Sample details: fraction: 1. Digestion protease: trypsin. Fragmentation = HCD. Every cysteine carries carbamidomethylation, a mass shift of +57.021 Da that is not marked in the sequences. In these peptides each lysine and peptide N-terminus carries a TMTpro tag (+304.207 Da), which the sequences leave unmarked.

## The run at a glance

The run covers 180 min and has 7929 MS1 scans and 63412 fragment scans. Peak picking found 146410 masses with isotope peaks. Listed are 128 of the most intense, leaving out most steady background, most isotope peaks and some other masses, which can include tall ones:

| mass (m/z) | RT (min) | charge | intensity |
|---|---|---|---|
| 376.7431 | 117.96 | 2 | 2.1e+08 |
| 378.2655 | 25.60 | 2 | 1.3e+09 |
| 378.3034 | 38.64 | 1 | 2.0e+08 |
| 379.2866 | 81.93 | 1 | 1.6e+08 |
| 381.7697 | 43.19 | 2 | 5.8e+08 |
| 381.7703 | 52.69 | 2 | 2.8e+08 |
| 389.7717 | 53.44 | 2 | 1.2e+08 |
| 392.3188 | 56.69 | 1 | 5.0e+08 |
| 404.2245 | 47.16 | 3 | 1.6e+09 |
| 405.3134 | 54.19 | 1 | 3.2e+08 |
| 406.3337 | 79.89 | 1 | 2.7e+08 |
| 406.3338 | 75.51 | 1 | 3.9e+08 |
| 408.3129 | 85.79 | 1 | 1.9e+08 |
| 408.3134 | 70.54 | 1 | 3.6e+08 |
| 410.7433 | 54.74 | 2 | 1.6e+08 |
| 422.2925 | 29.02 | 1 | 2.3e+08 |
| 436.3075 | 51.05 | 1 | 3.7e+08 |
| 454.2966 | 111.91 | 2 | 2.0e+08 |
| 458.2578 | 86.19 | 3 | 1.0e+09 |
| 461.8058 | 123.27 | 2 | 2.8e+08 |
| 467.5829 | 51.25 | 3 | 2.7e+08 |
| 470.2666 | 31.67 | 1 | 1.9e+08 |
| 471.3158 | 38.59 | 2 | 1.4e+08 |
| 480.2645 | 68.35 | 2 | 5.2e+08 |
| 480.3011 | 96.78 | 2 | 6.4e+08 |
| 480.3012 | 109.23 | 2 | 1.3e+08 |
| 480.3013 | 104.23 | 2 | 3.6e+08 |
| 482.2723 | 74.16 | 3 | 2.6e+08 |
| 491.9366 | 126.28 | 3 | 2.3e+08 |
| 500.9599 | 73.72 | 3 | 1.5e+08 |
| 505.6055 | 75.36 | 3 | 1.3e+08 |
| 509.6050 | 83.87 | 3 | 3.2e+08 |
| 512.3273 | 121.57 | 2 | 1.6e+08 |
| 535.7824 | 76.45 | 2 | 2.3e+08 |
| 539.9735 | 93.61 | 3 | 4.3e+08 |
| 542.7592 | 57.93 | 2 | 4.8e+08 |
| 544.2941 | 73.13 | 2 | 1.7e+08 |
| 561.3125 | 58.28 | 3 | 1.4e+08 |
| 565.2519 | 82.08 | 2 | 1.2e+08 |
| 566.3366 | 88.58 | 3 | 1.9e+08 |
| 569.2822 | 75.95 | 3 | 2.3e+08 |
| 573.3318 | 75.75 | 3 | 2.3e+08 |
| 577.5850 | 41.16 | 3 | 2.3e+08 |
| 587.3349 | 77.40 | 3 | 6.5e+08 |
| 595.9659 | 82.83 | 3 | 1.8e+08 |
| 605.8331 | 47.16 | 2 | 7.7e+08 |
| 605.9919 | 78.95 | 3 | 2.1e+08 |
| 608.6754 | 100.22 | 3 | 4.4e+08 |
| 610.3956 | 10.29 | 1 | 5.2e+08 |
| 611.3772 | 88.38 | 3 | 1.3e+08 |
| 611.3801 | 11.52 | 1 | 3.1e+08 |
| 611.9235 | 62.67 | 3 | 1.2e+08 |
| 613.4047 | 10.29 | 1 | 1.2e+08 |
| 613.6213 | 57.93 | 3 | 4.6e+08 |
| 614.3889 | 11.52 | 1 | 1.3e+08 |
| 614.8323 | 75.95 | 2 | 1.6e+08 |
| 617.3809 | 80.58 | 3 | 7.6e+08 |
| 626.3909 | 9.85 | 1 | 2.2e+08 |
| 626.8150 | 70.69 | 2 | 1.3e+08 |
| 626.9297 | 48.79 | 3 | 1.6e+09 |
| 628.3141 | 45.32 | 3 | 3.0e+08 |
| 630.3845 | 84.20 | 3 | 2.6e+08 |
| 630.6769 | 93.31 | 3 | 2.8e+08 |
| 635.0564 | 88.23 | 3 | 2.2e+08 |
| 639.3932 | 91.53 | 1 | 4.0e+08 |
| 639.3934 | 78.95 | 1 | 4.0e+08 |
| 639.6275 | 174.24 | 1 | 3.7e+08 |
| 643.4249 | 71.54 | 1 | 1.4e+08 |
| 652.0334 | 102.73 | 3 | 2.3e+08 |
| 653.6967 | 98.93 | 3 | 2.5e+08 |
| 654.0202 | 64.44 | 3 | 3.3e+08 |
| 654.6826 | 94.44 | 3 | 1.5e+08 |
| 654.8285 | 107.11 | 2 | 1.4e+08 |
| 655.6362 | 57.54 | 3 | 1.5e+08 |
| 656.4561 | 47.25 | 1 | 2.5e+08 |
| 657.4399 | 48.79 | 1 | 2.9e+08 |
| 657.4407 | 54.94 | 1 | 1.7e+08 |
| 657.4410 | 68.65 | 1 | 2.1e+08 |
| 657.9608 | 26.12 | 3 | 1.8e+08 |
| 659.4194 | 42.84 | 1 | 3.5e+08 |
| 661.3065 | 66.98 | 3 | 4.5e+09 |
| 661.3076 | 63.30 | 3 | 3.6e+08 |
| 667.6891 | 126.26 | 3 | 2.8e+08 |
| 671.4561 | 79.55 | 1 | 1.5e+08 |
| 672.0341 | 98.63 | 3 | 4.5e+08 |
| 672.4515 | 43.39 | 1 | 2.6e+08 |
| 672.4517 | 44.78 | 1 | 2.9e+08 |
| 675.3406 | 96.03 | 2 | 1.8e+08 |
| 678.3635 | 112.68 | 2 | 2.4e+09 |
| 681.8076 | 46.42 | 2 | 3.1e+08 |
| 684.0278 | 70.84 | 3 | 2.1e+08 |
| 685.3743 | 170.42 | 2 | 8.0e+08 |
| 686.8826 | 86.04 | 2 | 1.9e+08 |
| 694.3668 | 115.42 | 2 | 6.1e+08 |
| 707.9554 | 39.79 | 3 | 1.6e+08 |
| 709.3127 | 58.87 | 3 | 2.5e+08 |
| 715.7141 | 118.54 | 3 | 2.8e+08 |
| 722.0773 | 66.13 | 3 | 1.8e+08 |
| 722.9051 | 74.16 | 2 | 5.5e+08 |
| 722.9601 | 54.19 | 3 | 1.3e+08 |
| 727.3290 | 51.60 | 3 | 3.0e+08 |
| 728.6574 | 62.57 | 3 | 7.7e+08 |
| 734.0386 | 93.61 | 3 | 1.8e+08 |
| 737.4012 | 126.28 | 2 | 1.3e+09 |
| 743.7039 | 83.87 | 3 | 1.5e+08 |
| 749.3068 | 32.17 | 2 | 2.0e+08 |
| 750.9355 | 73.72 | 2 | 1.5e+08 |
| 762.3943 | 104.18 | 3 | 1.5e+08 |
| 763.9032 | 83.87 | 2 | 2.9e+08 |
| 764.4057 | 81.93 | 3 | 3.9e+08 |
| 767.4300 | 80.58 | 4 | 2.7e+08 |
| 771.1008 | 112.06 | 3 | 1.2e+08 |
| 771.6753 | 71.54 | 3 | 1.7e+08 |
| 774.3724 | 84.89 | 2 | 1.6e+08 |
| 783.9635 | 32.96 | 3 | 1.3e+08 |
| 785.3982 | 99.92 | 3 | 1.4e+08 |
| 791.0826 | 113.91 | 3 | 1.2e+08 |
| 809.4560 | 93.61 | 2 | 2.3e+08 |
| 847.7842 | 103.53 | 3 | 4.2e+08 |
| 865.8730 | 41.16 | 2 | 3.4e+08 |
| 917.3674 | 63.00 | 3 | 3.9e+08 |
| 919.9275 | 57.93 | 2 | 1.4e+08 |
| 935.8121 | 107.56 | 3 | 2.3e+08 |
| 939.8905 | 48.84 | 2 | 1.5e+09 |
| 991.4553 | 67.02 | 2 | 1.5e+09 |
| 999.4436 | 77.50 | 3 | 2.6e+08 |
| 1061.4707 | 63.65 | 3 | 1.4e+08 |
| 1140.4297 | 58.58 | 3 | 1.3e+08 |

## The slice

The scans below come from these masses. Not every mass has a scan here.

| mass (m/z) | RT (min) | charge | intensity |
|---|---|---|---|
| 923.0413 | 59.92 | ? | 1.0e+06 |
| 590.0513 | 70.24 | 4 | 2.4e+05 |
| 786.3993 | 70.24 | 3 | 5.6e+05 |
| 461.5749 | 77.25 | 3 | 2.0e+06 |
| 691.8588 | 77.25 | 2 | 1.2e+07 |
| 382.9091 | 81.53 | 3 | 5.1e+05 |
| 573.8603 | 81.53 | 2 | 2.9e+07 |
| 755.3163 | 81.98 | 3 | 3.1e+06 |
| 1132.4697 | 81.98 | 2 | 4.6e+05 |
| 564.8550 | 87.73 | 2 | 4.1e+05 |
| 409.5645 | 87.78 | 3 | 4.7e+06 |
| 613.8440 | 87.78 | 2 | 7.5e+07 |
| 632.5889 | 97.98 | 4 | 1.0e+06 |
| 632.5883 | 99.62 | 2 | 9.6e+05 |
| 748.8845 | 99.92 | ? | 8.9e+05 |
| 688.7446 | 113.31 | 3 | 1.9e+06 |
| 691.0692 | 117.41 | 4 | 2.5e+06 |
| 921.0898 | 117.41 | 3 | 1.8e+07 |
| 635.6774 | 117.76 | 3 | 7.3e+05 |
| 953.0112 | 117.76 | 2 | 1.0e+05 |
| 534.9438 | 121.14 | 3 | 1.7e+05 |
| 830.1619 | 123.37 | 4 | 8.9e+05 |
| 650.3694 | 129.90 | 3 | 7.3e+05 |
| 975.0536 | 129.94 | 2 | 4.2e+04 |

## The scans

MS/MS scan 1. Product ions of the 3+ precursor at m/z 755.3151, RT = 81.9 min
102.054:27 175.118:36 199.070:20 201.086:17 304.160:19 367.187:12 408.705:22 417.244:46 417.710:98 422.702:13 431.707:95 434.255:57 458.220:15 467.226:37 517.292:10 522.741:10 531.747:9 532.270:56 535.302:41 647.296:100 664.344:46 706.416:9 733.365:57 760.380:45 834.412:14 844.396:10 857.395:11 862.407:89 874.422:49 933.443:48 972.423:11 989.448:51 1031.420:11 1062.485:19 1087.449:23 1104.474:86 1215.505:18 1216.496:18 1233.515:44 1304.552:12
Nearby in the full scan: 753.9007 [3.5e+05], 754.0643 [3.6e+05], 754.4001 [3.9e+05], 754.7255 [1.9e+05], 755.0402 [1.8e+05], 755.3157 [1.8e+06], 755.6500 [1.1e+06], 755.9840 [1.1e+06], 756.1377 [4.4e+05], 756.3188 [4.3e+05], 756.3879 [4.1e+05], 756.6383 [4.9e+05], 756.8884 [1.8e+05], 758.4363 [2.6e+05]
Annotated peaks:
175.118,y1 +R
304.160,y2 +E
417.244,y3 +L
532.270,y4 +D
647.296,y5 +D
760.380,y6 +L
874.422,y7 +N
989.448,y8 +D
1104.474,y9 +D
1233.515,y10 +E
1304.552,y11 +A
434.255,b1 +E
535.302,b2 +T
664.344,b3 +E
1031.420,b6 +S(+79.97)EA
857.395,y7-NH3
972.423,y8-NH3
1087.449,y9-NH3
1215.505,y10-H2O
1216.496,y10-NH3
517.292,b2-H2O
733.365,b4-H3PO4
862.407,b5-H3PO4
933.443,b6-H3PO4
1062.485,b7-H3PO4
201.086,internal-EA
102.054,E immonium
Rank 1: ETES(+79.97)EAEDDNLDDLER
How sure: 99%
Alternative assignments: none found

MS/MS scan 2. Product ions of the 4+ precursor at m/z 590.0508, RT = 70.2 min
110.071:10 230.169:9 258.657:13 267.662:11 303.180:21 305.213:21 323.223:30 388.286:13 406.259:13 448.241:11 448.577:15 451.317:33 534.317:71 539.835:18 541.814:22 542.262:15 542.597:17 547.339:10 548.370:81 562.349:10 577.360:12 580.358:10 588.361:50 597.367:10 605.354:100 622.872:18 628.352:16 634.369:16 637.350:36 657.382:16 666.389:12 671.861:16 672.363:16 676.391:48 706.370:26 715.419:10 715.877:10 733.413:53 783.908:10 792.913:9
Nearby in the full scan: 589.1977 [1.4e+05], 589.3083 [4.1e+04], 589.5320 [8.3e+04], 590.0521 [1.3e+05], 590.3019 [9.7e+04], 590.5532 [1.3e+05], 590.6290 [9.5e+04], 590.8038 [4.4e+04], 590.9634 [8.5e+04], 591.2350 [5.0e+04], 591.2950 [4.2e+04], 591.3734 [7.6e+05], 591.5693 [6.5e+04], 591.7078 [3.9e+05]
Annotated peaks:
451.317,y1 +K
548.370,y2 +P
637.350,y8 2+
542.262,y11 3+ +PSS(+79.97)
406.259,b1 +T
534.317,b2 +Q
605.354,b3 +A
676.391,b4 +A
733.413,b5 +G
539.835,y7-H3PO4 2+
588.361,y8-H3PO4 2+
671.861,y9-H3PO4 2+
577.360,a3
305.213,intact tag
542.597,y11 3+ 13C
672.363,y9-H3PO4 2+ 13C
Rank 1: TQAAGPSS(+79.97)PPRPPT(+79.97)PK
How sure: 95%
Alternative assignments: none found

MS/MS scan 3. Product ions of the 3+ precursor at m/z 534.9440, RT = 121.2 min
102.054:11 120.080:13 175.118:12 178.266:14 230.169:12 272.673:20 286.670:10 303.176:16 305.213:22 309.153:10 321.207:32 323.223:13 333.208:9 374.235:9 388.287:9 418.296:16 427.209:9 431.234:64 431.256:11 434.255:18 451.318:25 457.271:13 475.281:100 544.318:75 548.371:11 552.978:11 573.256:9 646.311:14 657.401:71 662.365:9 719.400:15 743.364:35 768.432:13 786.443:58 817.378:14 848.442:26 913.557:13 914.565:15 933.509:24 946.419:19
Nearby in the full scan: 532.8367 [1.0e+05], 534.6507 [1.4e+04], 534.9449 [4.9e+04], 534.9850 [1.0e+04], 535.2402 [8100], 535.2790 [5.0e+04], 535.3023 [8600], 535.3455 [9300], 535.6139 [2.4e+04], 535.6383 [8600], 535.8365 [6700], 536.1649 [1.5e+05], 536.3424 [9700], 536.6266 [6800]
Annotated peaks:
175.118,y1 +R
303.176,y2 +Q
431.234,y3 +Q
544.318,y4 +I
657.401,y5 +L
786.443,y6 +E
933.509,y7 +F
573.256,b2 +S(+79.97)T
817.378,b4 +PF
946.419,b5 +E
768.432,y6-H2O
475.281,b2-H3PO4
719.400,b4-H3PO4
848.442,b5-H3PO4
102.054,E immonium
120.080,F immonium
305.213,intact tag
Rank 1: S(+79.97)TPFELIQQR
How sure: 65%
Alternative assignments: ST(+79.97)PFELIQQR, 30%
The fragments leave the site open.

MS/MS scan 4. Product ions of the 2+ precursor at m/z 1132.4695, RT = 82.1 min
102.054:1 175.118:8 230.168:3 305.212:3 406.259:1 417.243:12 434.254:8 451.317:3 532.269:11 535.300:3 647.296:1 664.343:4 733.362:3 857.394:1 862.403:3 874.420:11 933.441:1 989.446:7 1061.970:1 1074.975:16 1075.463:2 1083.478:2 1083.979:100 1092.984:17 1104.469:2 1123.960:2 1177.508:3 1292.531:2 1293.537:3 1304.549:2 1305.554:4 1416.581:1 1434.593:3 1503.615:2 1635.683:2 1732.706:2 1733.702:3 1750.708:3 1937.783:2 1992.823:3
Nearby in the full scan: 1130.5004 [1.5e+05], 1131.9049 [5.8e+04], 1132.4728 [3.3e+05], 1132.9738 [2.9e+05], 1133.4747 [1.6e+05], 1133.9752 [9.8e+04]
Same neutral mass as scan 1, in a different charge state and at about the same time. The peaks in common include scan 1's y1, y3, y4, y5, y7, y8, y9 and y11.
Annotated peaks:
175.118,y1 +R
417.243,y3 +LE
532.269,y4 +D
647.296,y5 +D
874.420,y7 +NL
989.446,y8 +D
1104.469,y9 +D
1304.549,y11 +AE
434.254,b1 +E
535.300,b2 +T
664.343,b3 +E
857.394,y7-NH3
1732.706,y15-H3PO4
733.362,b4-H3PO4
862.403,b5-H3PO4
933.441,b6-H3PO4
1177.508,b8-H3PO4
1292.531,b9-H3PO4
406.259,a1
1083.478,p-H3PO4 2+
1123.960,p-NH3 2+
102.054,E immonium
305.212,intact tag
1293.537,b9-H3PO4 13C
1733.702,y15-H3PO4 13C
Rank 1: ETES(+79.97)EAEDDNLDDLER
How sure: 99%
Alternative assignments: none found

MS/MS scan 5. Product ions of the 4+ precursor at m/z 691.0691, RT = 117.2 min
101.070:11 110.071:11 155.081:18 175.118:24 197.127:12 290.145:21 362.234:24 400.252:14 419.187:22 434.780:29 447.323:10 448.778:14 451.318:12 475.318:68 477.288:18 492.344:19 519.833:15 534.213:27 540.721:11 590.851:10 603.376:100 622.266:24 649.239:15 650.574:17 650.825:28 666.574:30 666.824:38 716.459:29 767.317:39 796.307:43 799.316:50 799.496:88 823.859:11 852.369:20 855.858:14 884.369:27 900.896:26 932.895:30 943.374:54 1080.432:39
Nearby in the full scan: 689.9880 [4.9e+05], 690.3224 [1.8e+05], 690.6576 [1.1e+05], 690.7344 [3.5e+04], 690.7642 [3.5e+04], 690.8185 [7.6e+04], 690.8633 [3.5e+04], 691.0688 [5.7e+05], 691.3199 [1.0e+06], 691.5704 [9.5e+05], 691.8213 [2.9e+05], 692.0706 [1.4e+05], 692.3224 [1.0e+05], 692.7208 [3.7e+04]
Annotated peaks:
175.118,y1 +R
290.145,y2 +D
419.187,y3 +E
534.213,y4 +D
649.239,y5 +D
796.307,y6 +F
943.374,y7 +F
1080.432,y8 +H
540.721,y8 2+
799.316,y13 2+
855.858,y14 2+ +I
884.369,y15 2+ +G
932.895,y16 2+ +P
622.266,y16 3+
362.234,b1 +G
475.318,b2 +L
603.376,b3 +Q
716.459,b4 +L
767.317,y13-CH4SO 2+
823.859,y14-CH4SO 2+
852.369,y15-CH4SO 2+
900.896,y16-CH4SO 2+
799.496,b5-H3PO4
447.323,a2
666.574,p-H3PO4 4+
155.081,internal-PG
101.070,Q immonium
110.071,H immonium
666.824,p-H3PO4 4+ 13C
Rank 1: GLQLT(+79.97)PGIGGM(+15.99)QQHFFDDEDR
How sure: 99%
Alternative assignments: none found

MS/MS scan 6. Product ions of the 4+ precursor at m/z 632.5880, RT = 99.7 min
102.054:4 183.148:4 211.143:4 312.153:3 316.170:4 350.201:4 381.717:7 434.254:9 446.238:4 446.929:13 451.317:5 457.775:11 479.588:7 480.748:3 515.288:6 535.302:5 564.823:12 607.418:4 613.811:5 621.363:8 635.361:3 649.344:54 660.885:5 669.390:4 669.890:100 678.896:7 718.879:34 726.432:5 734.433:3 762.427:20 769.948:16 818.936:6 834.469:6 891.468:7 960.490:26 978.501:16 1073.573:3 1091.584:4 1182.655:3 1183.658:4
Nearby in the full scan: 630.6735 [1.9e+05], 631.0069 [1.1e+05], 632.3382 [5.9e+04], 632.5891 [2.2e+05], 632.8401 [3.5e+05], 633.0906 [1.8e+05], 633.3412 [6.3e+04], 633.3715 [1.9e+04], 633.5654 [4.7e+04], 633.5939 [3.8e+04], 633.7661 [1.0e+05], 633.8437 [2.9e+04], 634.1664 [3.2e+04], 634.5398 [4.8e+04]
Annotated peaks:
607.418,y2 +KR
613.811,y7 2+
718.879,y9 2+ +PL
479.588,y9 3+
818.936,y11 2+ +SL
434.254,b1 +E
535.302,b2 +T
649.344,b3 +N
762.427,b4 +L
891.468,b5 +E
978.501,b6 +S
1091.584,b7 +L
457.775,y5-H3PO4 2+
515.288,y6-H3PO4 2+
564.823,y7-H3PO4 2+
621.363,y8-H3PO4 2+
669.890,y9-H3PO4 2+
726.432,y10-H3PO4 2+
769.948,y11-H3PO4 2+
834.469,y12-H3PO4 2+
960.490,b6-H2O
1073.573,b7-H2O
734.433,a4
183.148,internal-LP-CO
211.143,internal-LP
102.054,E immonium
Rank 1: ETNLESLPLVDTHS(+79.97)KR
How sure: 60%
Alternative assignments: ETNLESLPLVDT(+79.97)HSKR, 35%
The fragments leave the site open.

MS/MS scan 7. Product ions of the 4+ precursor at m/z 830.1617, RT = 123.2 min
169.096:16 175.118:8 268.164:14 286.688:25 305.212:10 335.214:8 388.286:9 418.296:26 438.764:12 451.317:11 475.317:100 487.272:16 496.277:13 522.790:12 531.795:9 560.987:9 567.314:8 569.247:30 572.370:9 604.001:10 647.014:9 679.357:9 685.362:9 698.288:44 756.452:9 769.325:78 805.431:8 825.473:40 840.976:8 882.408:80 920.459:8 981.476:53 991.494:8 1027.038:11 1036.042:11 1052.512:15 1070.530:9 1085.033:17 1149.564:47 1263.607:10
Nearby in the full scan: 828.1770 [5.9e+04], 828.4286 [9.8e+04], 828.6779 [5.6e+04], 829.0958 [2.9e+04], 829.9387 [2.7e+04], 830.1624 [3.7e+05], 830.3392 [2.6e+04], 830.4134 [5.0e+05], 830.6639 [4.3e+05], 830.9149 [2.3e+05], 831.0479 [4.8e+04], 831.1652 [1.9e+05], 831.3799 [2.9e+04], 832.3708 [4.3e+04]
Annotated peaks:
175.118,y1 +R
569.247,y4 +SCF
698.288,y5 +E
769.325,y6 +A
882.408,y7 +L
981.476,y8 +V
1052.512,y9 +A
1149.564,y10 +P
1263.607,y11 +N
1070.530,y16 2+
418.296,b1 +L
475.317,b2 +G
572.370,b3 +P
756.452,b5 +PS
1085.033,b15 2+
825.473,b6-H3PO4
1036.042,b15-H3PO4 2+
169.096,internal-PA
268.164,internal-PAV
805.431,internal-KEEN
305.212,intact tag
Rank 1: LGPPSS(+79.97)PSAADKEENPAVLAESCFR
How sure: 90%
Alternative assignments: none found

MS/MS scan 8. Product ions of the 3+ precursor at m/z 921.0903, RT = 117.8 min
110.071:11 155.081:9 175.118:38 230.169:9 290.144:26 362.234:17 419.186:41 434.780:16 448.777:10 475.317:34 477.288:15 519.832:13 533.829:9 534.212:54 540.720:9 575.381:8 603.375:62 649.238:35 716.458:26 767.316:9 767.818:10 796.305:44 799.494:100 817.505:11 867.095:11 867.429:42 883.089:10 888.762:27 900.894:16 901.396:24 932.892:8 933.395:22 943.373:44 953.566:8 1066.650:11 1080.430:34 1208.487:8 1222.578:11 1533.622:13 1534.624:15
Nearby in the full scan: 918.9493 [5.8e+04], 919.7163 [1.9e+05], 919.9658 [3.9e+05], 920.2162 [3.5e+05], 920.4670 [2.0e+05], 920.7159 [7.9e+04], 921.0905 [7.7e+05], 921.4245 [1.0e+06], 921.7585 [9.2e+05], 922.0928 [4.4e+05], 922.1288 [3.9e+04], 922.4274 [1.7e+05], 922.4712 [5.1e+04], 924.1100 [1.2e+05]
The same neutral mass as scan 5, at another charge. Recurring here: that scan's y3, y4, y5, y6, y7, y8, y8 2+ and y16 2+.
Annotated peaks:
175.118,y1 +R
290.144,y2 +D
419.186,y3 +E
534.212,y4 +D
649.238,y5 +D
796.305,y6 +F
943.373,y7 +F
1080.430,y8 +H
540.720,y8 2+
1208.487,y9 +Q
932.892,y16 2+
362.234,b1 +G
475.317,b2 +L
603.375,b3 +Q
716.458,b4 +L
1533.622,y13-CH4SO
900.894,y16-CH4SO 2+
799.494,b5-H3PO4
953.566,b7-H3PO4
1066.650,b8-H3PO4
575.381,a3
155.081,internal-PG
110.071,H immonium
901.396,y16-CH4SO 2+ 13C
1534.624,y13-CH4SO 13C
Rank 1: GLQLT(+79.97)PGIGGM(+15.99)QQHFFDDEDR
How sure: 99%
Alternative assignments: none found

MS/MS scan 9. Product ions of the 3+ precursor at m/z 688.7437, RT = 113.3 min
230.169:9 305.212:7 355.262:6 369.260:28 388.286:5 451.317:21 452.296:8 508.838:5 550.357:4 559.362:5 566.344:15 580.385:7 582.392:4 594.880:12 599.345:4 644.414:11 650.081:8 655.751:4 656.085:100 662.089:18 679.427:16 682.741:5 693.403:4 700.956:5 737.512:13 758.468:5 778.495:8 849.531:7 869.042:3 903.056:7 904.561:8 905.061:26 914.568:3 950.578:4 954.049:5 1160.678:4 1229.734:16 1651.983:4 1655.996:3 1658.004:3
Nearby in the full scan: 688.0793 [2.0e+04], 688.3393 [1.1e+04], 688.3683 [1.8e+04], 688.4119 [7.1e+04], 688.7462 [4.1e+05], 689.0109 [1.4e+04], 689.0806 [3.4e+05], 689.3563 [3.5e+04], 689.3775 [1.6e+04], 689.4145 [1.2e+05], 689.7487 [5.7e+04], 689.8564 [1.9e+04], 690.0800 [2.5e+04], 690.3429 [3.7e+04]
Annotated peaks:
451.317,y1 +K
566.344,y2 +D
679.427,y3 +I
778.495,y4 +V
849.531,y5 +A
950.578,y6 +T
737.512,b1 +K
369.260,b1 2+
693.403,b7 2+
1229.734,y9-H3PO4
452.296,b3-H3PO4 2+
508.838,b4-H3PO4 2+
559.362,b5-H3PO4 2+
599.345,b5-H2O 2+
594.880,b6-H3PO4 2+
644.414,b7-H3PO4 2+
700.956,b8-H3PO4 2+
758.468,b9-H3PO4 2+
656.085,p-H3PO4 3+
682.741,p-H2O 3+
305.212,intact tag
Rank 1: KPS(+79.97)LTAVIDK
How sure: 99%
Alternative assignments: none found

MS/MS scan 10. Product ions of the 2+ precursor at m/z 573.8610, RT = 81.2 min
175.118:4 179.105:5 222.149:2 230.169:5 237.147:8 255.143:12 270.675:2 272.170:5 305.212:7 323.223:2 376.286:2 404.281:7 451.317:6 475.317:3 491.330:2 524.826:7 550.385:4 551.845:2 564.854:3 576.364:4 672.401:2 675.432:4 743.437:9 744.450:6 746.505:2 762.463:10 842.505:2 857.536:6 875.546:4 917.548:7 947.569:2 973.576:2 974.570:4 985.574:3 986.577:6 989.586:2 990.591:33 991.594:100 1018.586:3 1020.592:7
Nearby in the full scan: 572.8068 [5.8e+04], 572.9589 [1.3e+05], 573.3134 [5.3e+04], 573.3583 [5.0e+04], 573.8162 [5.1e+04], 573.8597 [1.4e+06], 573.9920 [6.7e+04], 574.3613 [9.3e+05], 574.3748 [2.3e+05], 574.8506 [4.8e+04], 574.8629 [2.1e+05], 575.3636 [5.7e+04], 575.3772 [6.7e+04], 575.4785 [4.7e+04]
Annotated peaks:
175.118,y1 +R
272.170,y2 +P
672.401,y6
743.437,y7 +A
404.281,b1 +V
475.317,b2 +A
576.364,b3 +T
675.432,b4 +V
762.463,b5 +S
875.546,b6 +L
255.143,y2-NH3
744.450,b5-H2O
857.536,b6-H2O
376.286,a1
564.854,p-H2O 2+
305.212,intact tag
Rank 1: VATVSLPR
How sure: 99%
Alternative assignments: none found

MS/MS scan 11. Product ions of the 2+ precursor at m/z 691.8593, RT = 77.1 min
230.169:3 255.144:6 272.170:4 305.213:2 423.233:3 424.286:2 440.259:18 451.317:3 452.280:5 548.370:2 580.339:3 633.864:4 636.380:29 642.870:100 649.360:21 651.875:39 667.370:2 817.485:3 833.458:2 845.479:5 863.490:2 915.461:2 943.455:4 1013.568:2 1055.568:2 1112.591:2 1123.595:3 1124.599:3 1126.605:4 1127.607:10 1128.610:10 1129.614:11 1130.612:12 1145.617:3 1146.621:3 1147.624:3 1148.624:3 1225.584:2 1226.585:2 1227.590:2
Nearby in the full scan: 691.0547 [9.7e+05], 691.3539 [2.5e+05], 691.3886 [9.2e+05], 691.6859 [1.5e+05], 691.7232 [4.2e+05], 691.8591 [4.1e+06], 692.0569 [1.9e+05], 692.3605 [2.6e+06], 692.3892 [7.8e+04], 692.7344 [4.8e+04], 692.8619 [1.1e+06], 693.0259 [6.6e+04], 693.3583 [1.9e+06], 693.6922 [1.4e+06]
Annotated peaks:
272.170,y2 +PR
440.259,y4 +PA
636.380,y6 +PV
452.280,b1 +F
580.339,b2 +Q
943.455,b5 +S(+79.97)PV
255.144,y2-NH3
423.233,y4-NH3
833.458,y8-H3PO4
649.360,b3-H3PO4
845.479,b5-H3PO4
1013.568,b7-H3PO4
424.286,a1
915.461,a5
642.870,p-H3PO4 2+
305.213,intact tag
Rank 1: FQS(+79.97)PVPAPR
How sure: 99%
Alternative assignments: none found

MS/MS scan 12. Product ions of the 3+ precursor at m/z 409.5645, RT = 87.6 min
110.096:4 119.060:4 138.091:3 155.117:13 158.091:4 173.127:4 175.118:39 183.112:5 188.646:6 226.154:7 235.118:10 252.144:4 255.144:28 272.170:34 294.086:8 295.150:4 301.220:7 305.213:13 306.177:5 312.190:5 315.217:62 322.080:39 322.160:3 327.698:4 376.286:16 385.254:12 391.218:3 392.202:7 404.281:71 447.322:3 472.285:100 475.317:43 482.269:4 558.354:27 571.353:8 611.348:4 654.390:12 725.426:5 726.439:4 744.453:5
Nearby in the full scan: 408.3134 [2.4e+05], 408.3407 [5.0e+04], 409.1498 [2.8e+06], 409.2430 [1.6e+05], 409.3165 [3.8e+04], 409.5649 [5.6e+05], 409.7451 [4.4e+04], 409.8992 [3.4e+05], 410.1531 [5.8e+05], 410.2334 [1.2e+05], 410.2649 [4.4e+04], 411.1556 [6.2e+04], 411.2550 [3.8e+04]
Relative to scan 10, this peptide measures about 79.96 Da heavier. Shared peaks include that scan's b1, b2, y1 and y2.
Annotated peaks:
175.118,y1 +R
272.170,y2 +P
385.254,y3 +L
472.285,y4 +S
571.353,y5 +V
404.281,b1 +V
475.317,b2 +A
158.091,y1-NH3
255.144,y2-NH3
654.390,y6-H3PO4
327.698,y6-H3PO4 2+
725.426,y7-H3PO4
558.354,b3-H3PO4
744.453,b5-H3PO4
376.286,a1
447.322,a2
305.213,intact tag
Rank 1: VAT(+79.97)VSLPR
How sure: 99%
Alternative assignments: none found

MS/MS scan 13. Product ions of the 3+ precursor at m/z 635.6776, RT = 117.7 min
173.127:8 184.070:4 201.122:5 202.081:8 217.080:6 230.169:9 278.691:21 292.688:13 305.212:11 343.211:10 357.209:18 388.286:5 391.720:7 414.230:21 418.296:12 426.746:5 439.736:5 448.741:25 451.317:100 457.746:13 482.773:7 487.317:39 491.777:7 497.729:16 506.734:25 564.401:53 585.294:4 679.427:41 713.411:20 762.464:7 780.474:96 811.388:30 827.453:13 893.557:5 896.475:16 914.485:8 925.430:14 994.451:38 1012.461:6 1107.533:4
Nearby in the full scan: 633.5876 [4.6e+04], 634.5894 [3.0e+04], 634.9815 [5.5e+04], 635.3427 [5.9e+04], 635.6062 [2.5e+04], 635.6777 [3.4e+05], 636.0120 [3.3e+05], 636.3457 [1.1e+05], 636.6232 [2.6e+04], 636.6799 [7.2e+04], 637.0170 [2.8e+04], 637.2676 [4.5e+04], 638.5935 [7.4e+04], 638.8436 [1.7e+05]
Annotated peaks:
451.317,y1 +K
564.401,y2 +L
679.427,y3 +D
780.474,y4 +T
893.557,y5 +I
418.296,b1 +L
585.294,b2 +S(+79.97)
811.388,b4 +PE
925.430,b5 +N
1012.461,b6 +S
762.464,y4-H2O
487.317,b2-H3PO4
713.411,b4-H3PO4
827.453,b5-H3PO4
914.485,b6-H3PO4
994.451,b6-H2O
1107.533,b7-H2O
173.127,internal-SI-CO
184.070,internal-NS-H2O
201.122,internal-SI
202.081,internal-NS
217.080,internal-TD
305.212,intact tag
Rank 1: LS(+79.97)PENSITDLK
How sure: 99%
Alternative assignments: none found

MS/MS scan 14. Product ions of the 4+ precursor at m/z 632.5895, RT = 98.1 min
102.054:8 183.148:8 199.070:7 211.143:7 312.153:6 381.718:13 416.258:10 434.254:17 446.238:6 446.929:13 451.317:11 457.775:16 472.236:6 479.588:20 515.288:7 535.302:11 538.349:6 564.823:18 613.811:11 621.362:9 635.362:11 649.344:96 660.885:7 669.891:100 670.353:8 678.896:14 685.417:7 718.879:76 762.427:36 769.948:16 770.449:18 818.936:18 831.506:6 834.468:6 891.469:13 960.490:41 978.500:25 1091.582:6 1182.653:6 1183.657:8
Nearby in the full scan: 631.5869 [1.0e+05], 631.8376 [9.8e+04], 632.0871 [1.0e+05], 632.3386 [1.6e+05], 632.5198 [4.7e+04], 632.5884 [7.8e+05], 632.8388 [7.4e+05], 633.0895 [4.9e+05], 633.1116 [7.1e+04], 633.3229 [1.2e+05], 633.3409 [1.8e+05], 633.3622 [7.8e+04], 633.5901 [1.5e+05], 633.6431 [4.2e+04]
Annotated peaks:
831.506,y4
416.258,y4 2+
613.811,y7 2+ +VDT(+79.97)
670.353,y8 2+ +L
718.879,y9 2+ +P
479.588,y9 3+
818.936,y11 2+ +SL
434.254,b1 +E
535.302,b2 +T
649.344,b3 +N
762.427,b4 +L
891.469,b5 +E
978.500,b6 +S
1091.582,b7 +L
457.775,y5-H3PO4 2+
515.288,y6-H3PO4 2+
564.823,y7-H3PO4 2+
621.362,y8-H3PO4 2+
669.891,y9-H3PO4 2+
769.948,y11-H3PO4 2+
834.468,y12-H3PO4 2+
960.490,b6-H2O
183.148,internal-LP-CO
211.143,internal-LP
102.054,E immonium
770.449,y11-H3PO4 2+ 13C
Rank 1: ETNLESLPLVDT(+79.97)HSKR
How sure: 98%
Alternative assignments: none found

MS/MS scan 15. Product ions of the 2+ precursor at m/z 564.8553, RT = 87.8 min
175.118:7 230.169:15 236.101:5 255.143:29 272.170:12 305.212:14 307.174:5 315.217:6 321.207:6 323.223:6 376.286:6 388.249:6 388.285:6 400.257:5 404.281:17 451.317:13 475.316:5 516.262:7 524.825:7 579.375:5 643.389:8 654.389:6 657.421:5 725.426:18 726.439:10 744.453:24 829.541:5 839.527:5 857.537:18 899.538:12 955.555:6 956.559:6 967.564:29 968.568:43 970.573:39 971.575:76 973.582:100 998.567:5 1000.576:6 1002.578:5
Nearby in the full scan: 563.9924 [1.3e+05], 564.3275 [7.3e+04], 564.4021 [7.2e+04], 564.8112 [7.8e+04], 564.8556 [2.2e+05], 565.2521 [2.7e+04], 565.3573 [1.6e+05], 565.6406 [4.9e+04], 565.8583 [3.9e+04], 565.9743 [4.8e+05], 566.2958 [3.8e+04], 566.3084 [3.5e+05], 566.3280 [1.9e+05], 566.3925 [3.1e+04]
Compared with scan 10, this peptide measures about 18.01 Da lighter. The peaks in common include that scan's b1, b2, y1 and y2. Moved by the same mass: scan 10's b4 to 657.421, b5 to 744.453, b6 to 857.537, y6 to 654.389, y7 to 725.426.
Annotated peaks:
175.118,y1 +R
272.170,y2 +P
654.389,y6
725.426,y7 +A
404.281,b1 +V
475.316,b2 +A
657.421,b4 +T(-18.01)V
744.453,b5 +S
857.537,b6 +L
255.143,y2-NH3
726.439,b5-H2O
839.527,b6-H2O
376.286,a1
829.541,a6
305.212,intact tag
Rank 1: VAT(-18.01)VSLPR
How sure: 60%
Alternative assignments: VATVS(-18.01)LPR, 25%
The fragments leave the site open.

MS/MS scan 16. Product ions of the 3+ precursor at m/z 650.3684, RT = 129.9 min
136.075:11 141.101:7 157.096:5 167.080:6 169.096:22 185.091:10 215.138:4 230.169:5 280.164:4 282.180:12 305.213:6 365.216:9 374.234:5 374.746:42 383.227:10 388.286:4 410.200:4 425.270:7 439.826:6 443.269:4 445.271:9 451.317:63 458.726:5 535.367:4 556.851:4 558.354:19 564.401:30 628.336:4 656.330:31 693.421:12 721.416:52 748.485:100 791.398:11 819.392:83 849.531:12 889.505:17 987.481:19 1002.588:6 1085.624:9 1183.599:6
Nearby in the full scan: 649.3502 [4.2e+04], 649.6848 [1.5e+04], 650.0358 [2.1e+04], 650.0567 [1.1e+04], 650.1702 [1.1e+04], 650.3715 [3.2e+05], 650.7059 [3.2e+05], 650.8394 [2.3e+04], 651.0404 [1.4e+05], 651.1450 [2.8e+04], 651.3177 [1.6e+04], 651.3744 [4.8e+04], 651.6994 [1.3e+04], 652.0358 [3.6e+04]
Annotated peaks:
451.317,y1 +K
564.401,y2 +I
748.485,y4 +PS
374.746,y4 2+
849.531,y5 +T
425.270,y5 2+
656.330,b3 +S(+79.97)AL
819.392,b4 +Y
987.481,b6 +PA
556.851,y8-H2O 2+
445.271,b2-H3PO4
558.354,b3-H3PO4
721.416,b4-H3PO4
889.505,b6-H3PO4
1002.588,b7-H3PO4
1183.599,b8-H2O
628.336,a3
791.398,a4
141.101,internal-PA-CO
157.096,internal-PS-CO
167.080,internal-PS-H2O
169.096,internal-PA
185.091,internal-PS
215.138,internal-LT
282.180,internal-PAL
383.227,internal-PALT
136.075,Y immonium
305.213,intact tag
Rank 1: S(+79.97)ALYPALTPSIK
How sure: 98%
Alternative assignments: none found

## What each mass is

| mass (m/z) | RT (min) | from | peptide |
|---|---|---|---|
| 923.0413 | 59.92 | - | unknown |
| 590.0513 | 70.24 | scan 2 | TQAAGPSS(+79.97)PPRPPT(+79.97)PK |
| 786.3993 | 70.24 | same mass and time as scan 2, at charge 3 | TQAAGPSS(+79.97)PPRPPT(+79.97)PK |
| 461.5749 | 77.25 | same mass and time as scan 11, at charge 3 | FQS(+79.97)PVPAPR |
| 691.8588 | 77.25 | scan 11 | FQS(+79.97)PVPAPR |
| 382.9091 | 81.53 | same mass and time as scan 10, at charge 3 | VATVSLPR |
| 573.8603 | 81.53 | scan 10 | VATVSLPR |
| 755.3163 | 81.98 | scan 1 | ETES(+79.97)EAEDDNLDDLER |
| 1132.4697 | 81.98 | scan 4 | ETES(+79.97)EAEDDNLDDLER |
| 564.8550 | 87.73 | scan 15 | VAT(-18.01)VSLPR (site uncertain) |
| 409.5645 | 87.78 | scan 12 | VAT(+79.97)VSLPR |
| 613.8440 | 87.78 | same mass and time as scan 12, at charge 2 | VAT(+79.97)VSLPR |
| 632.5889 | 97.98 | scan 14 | ETNLESLPLVDT(+79.97)HSKR |
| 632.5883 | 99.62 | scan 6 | ETNLESLPLVDTHS(+79.97)KR (site uncertain) |
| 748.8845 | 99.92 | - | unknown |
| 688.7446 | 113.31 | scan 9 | KPS(+79.97)LTAVIDK |
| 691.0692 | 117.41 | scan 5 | GLQLT(+79.97)PGIGGM(+15.99)QQHFFDDEDR |
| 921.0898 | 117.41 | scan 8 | GLQLT(+79.97)PGIGGM(+15.99)QQHFFDDEDR |
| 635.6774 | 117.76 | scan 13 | LS(+79.97)PENSITDLK |
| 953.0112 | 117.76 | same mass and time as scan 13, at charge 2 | LS(+79.97)PENSITDLK |
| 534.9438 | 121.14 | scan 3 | S(+79.97)TPFELIQQR (site uncertain) |
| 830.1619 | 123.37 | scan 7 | LGPPSS(+79.97)PSAADKEENPAVLAESCFR |
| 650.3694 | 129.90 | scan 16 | S(+79.97)ALYPALTPSIK |
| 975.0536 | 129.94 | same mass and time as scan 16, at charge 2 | S(+79.97)ALYPALTPSIK |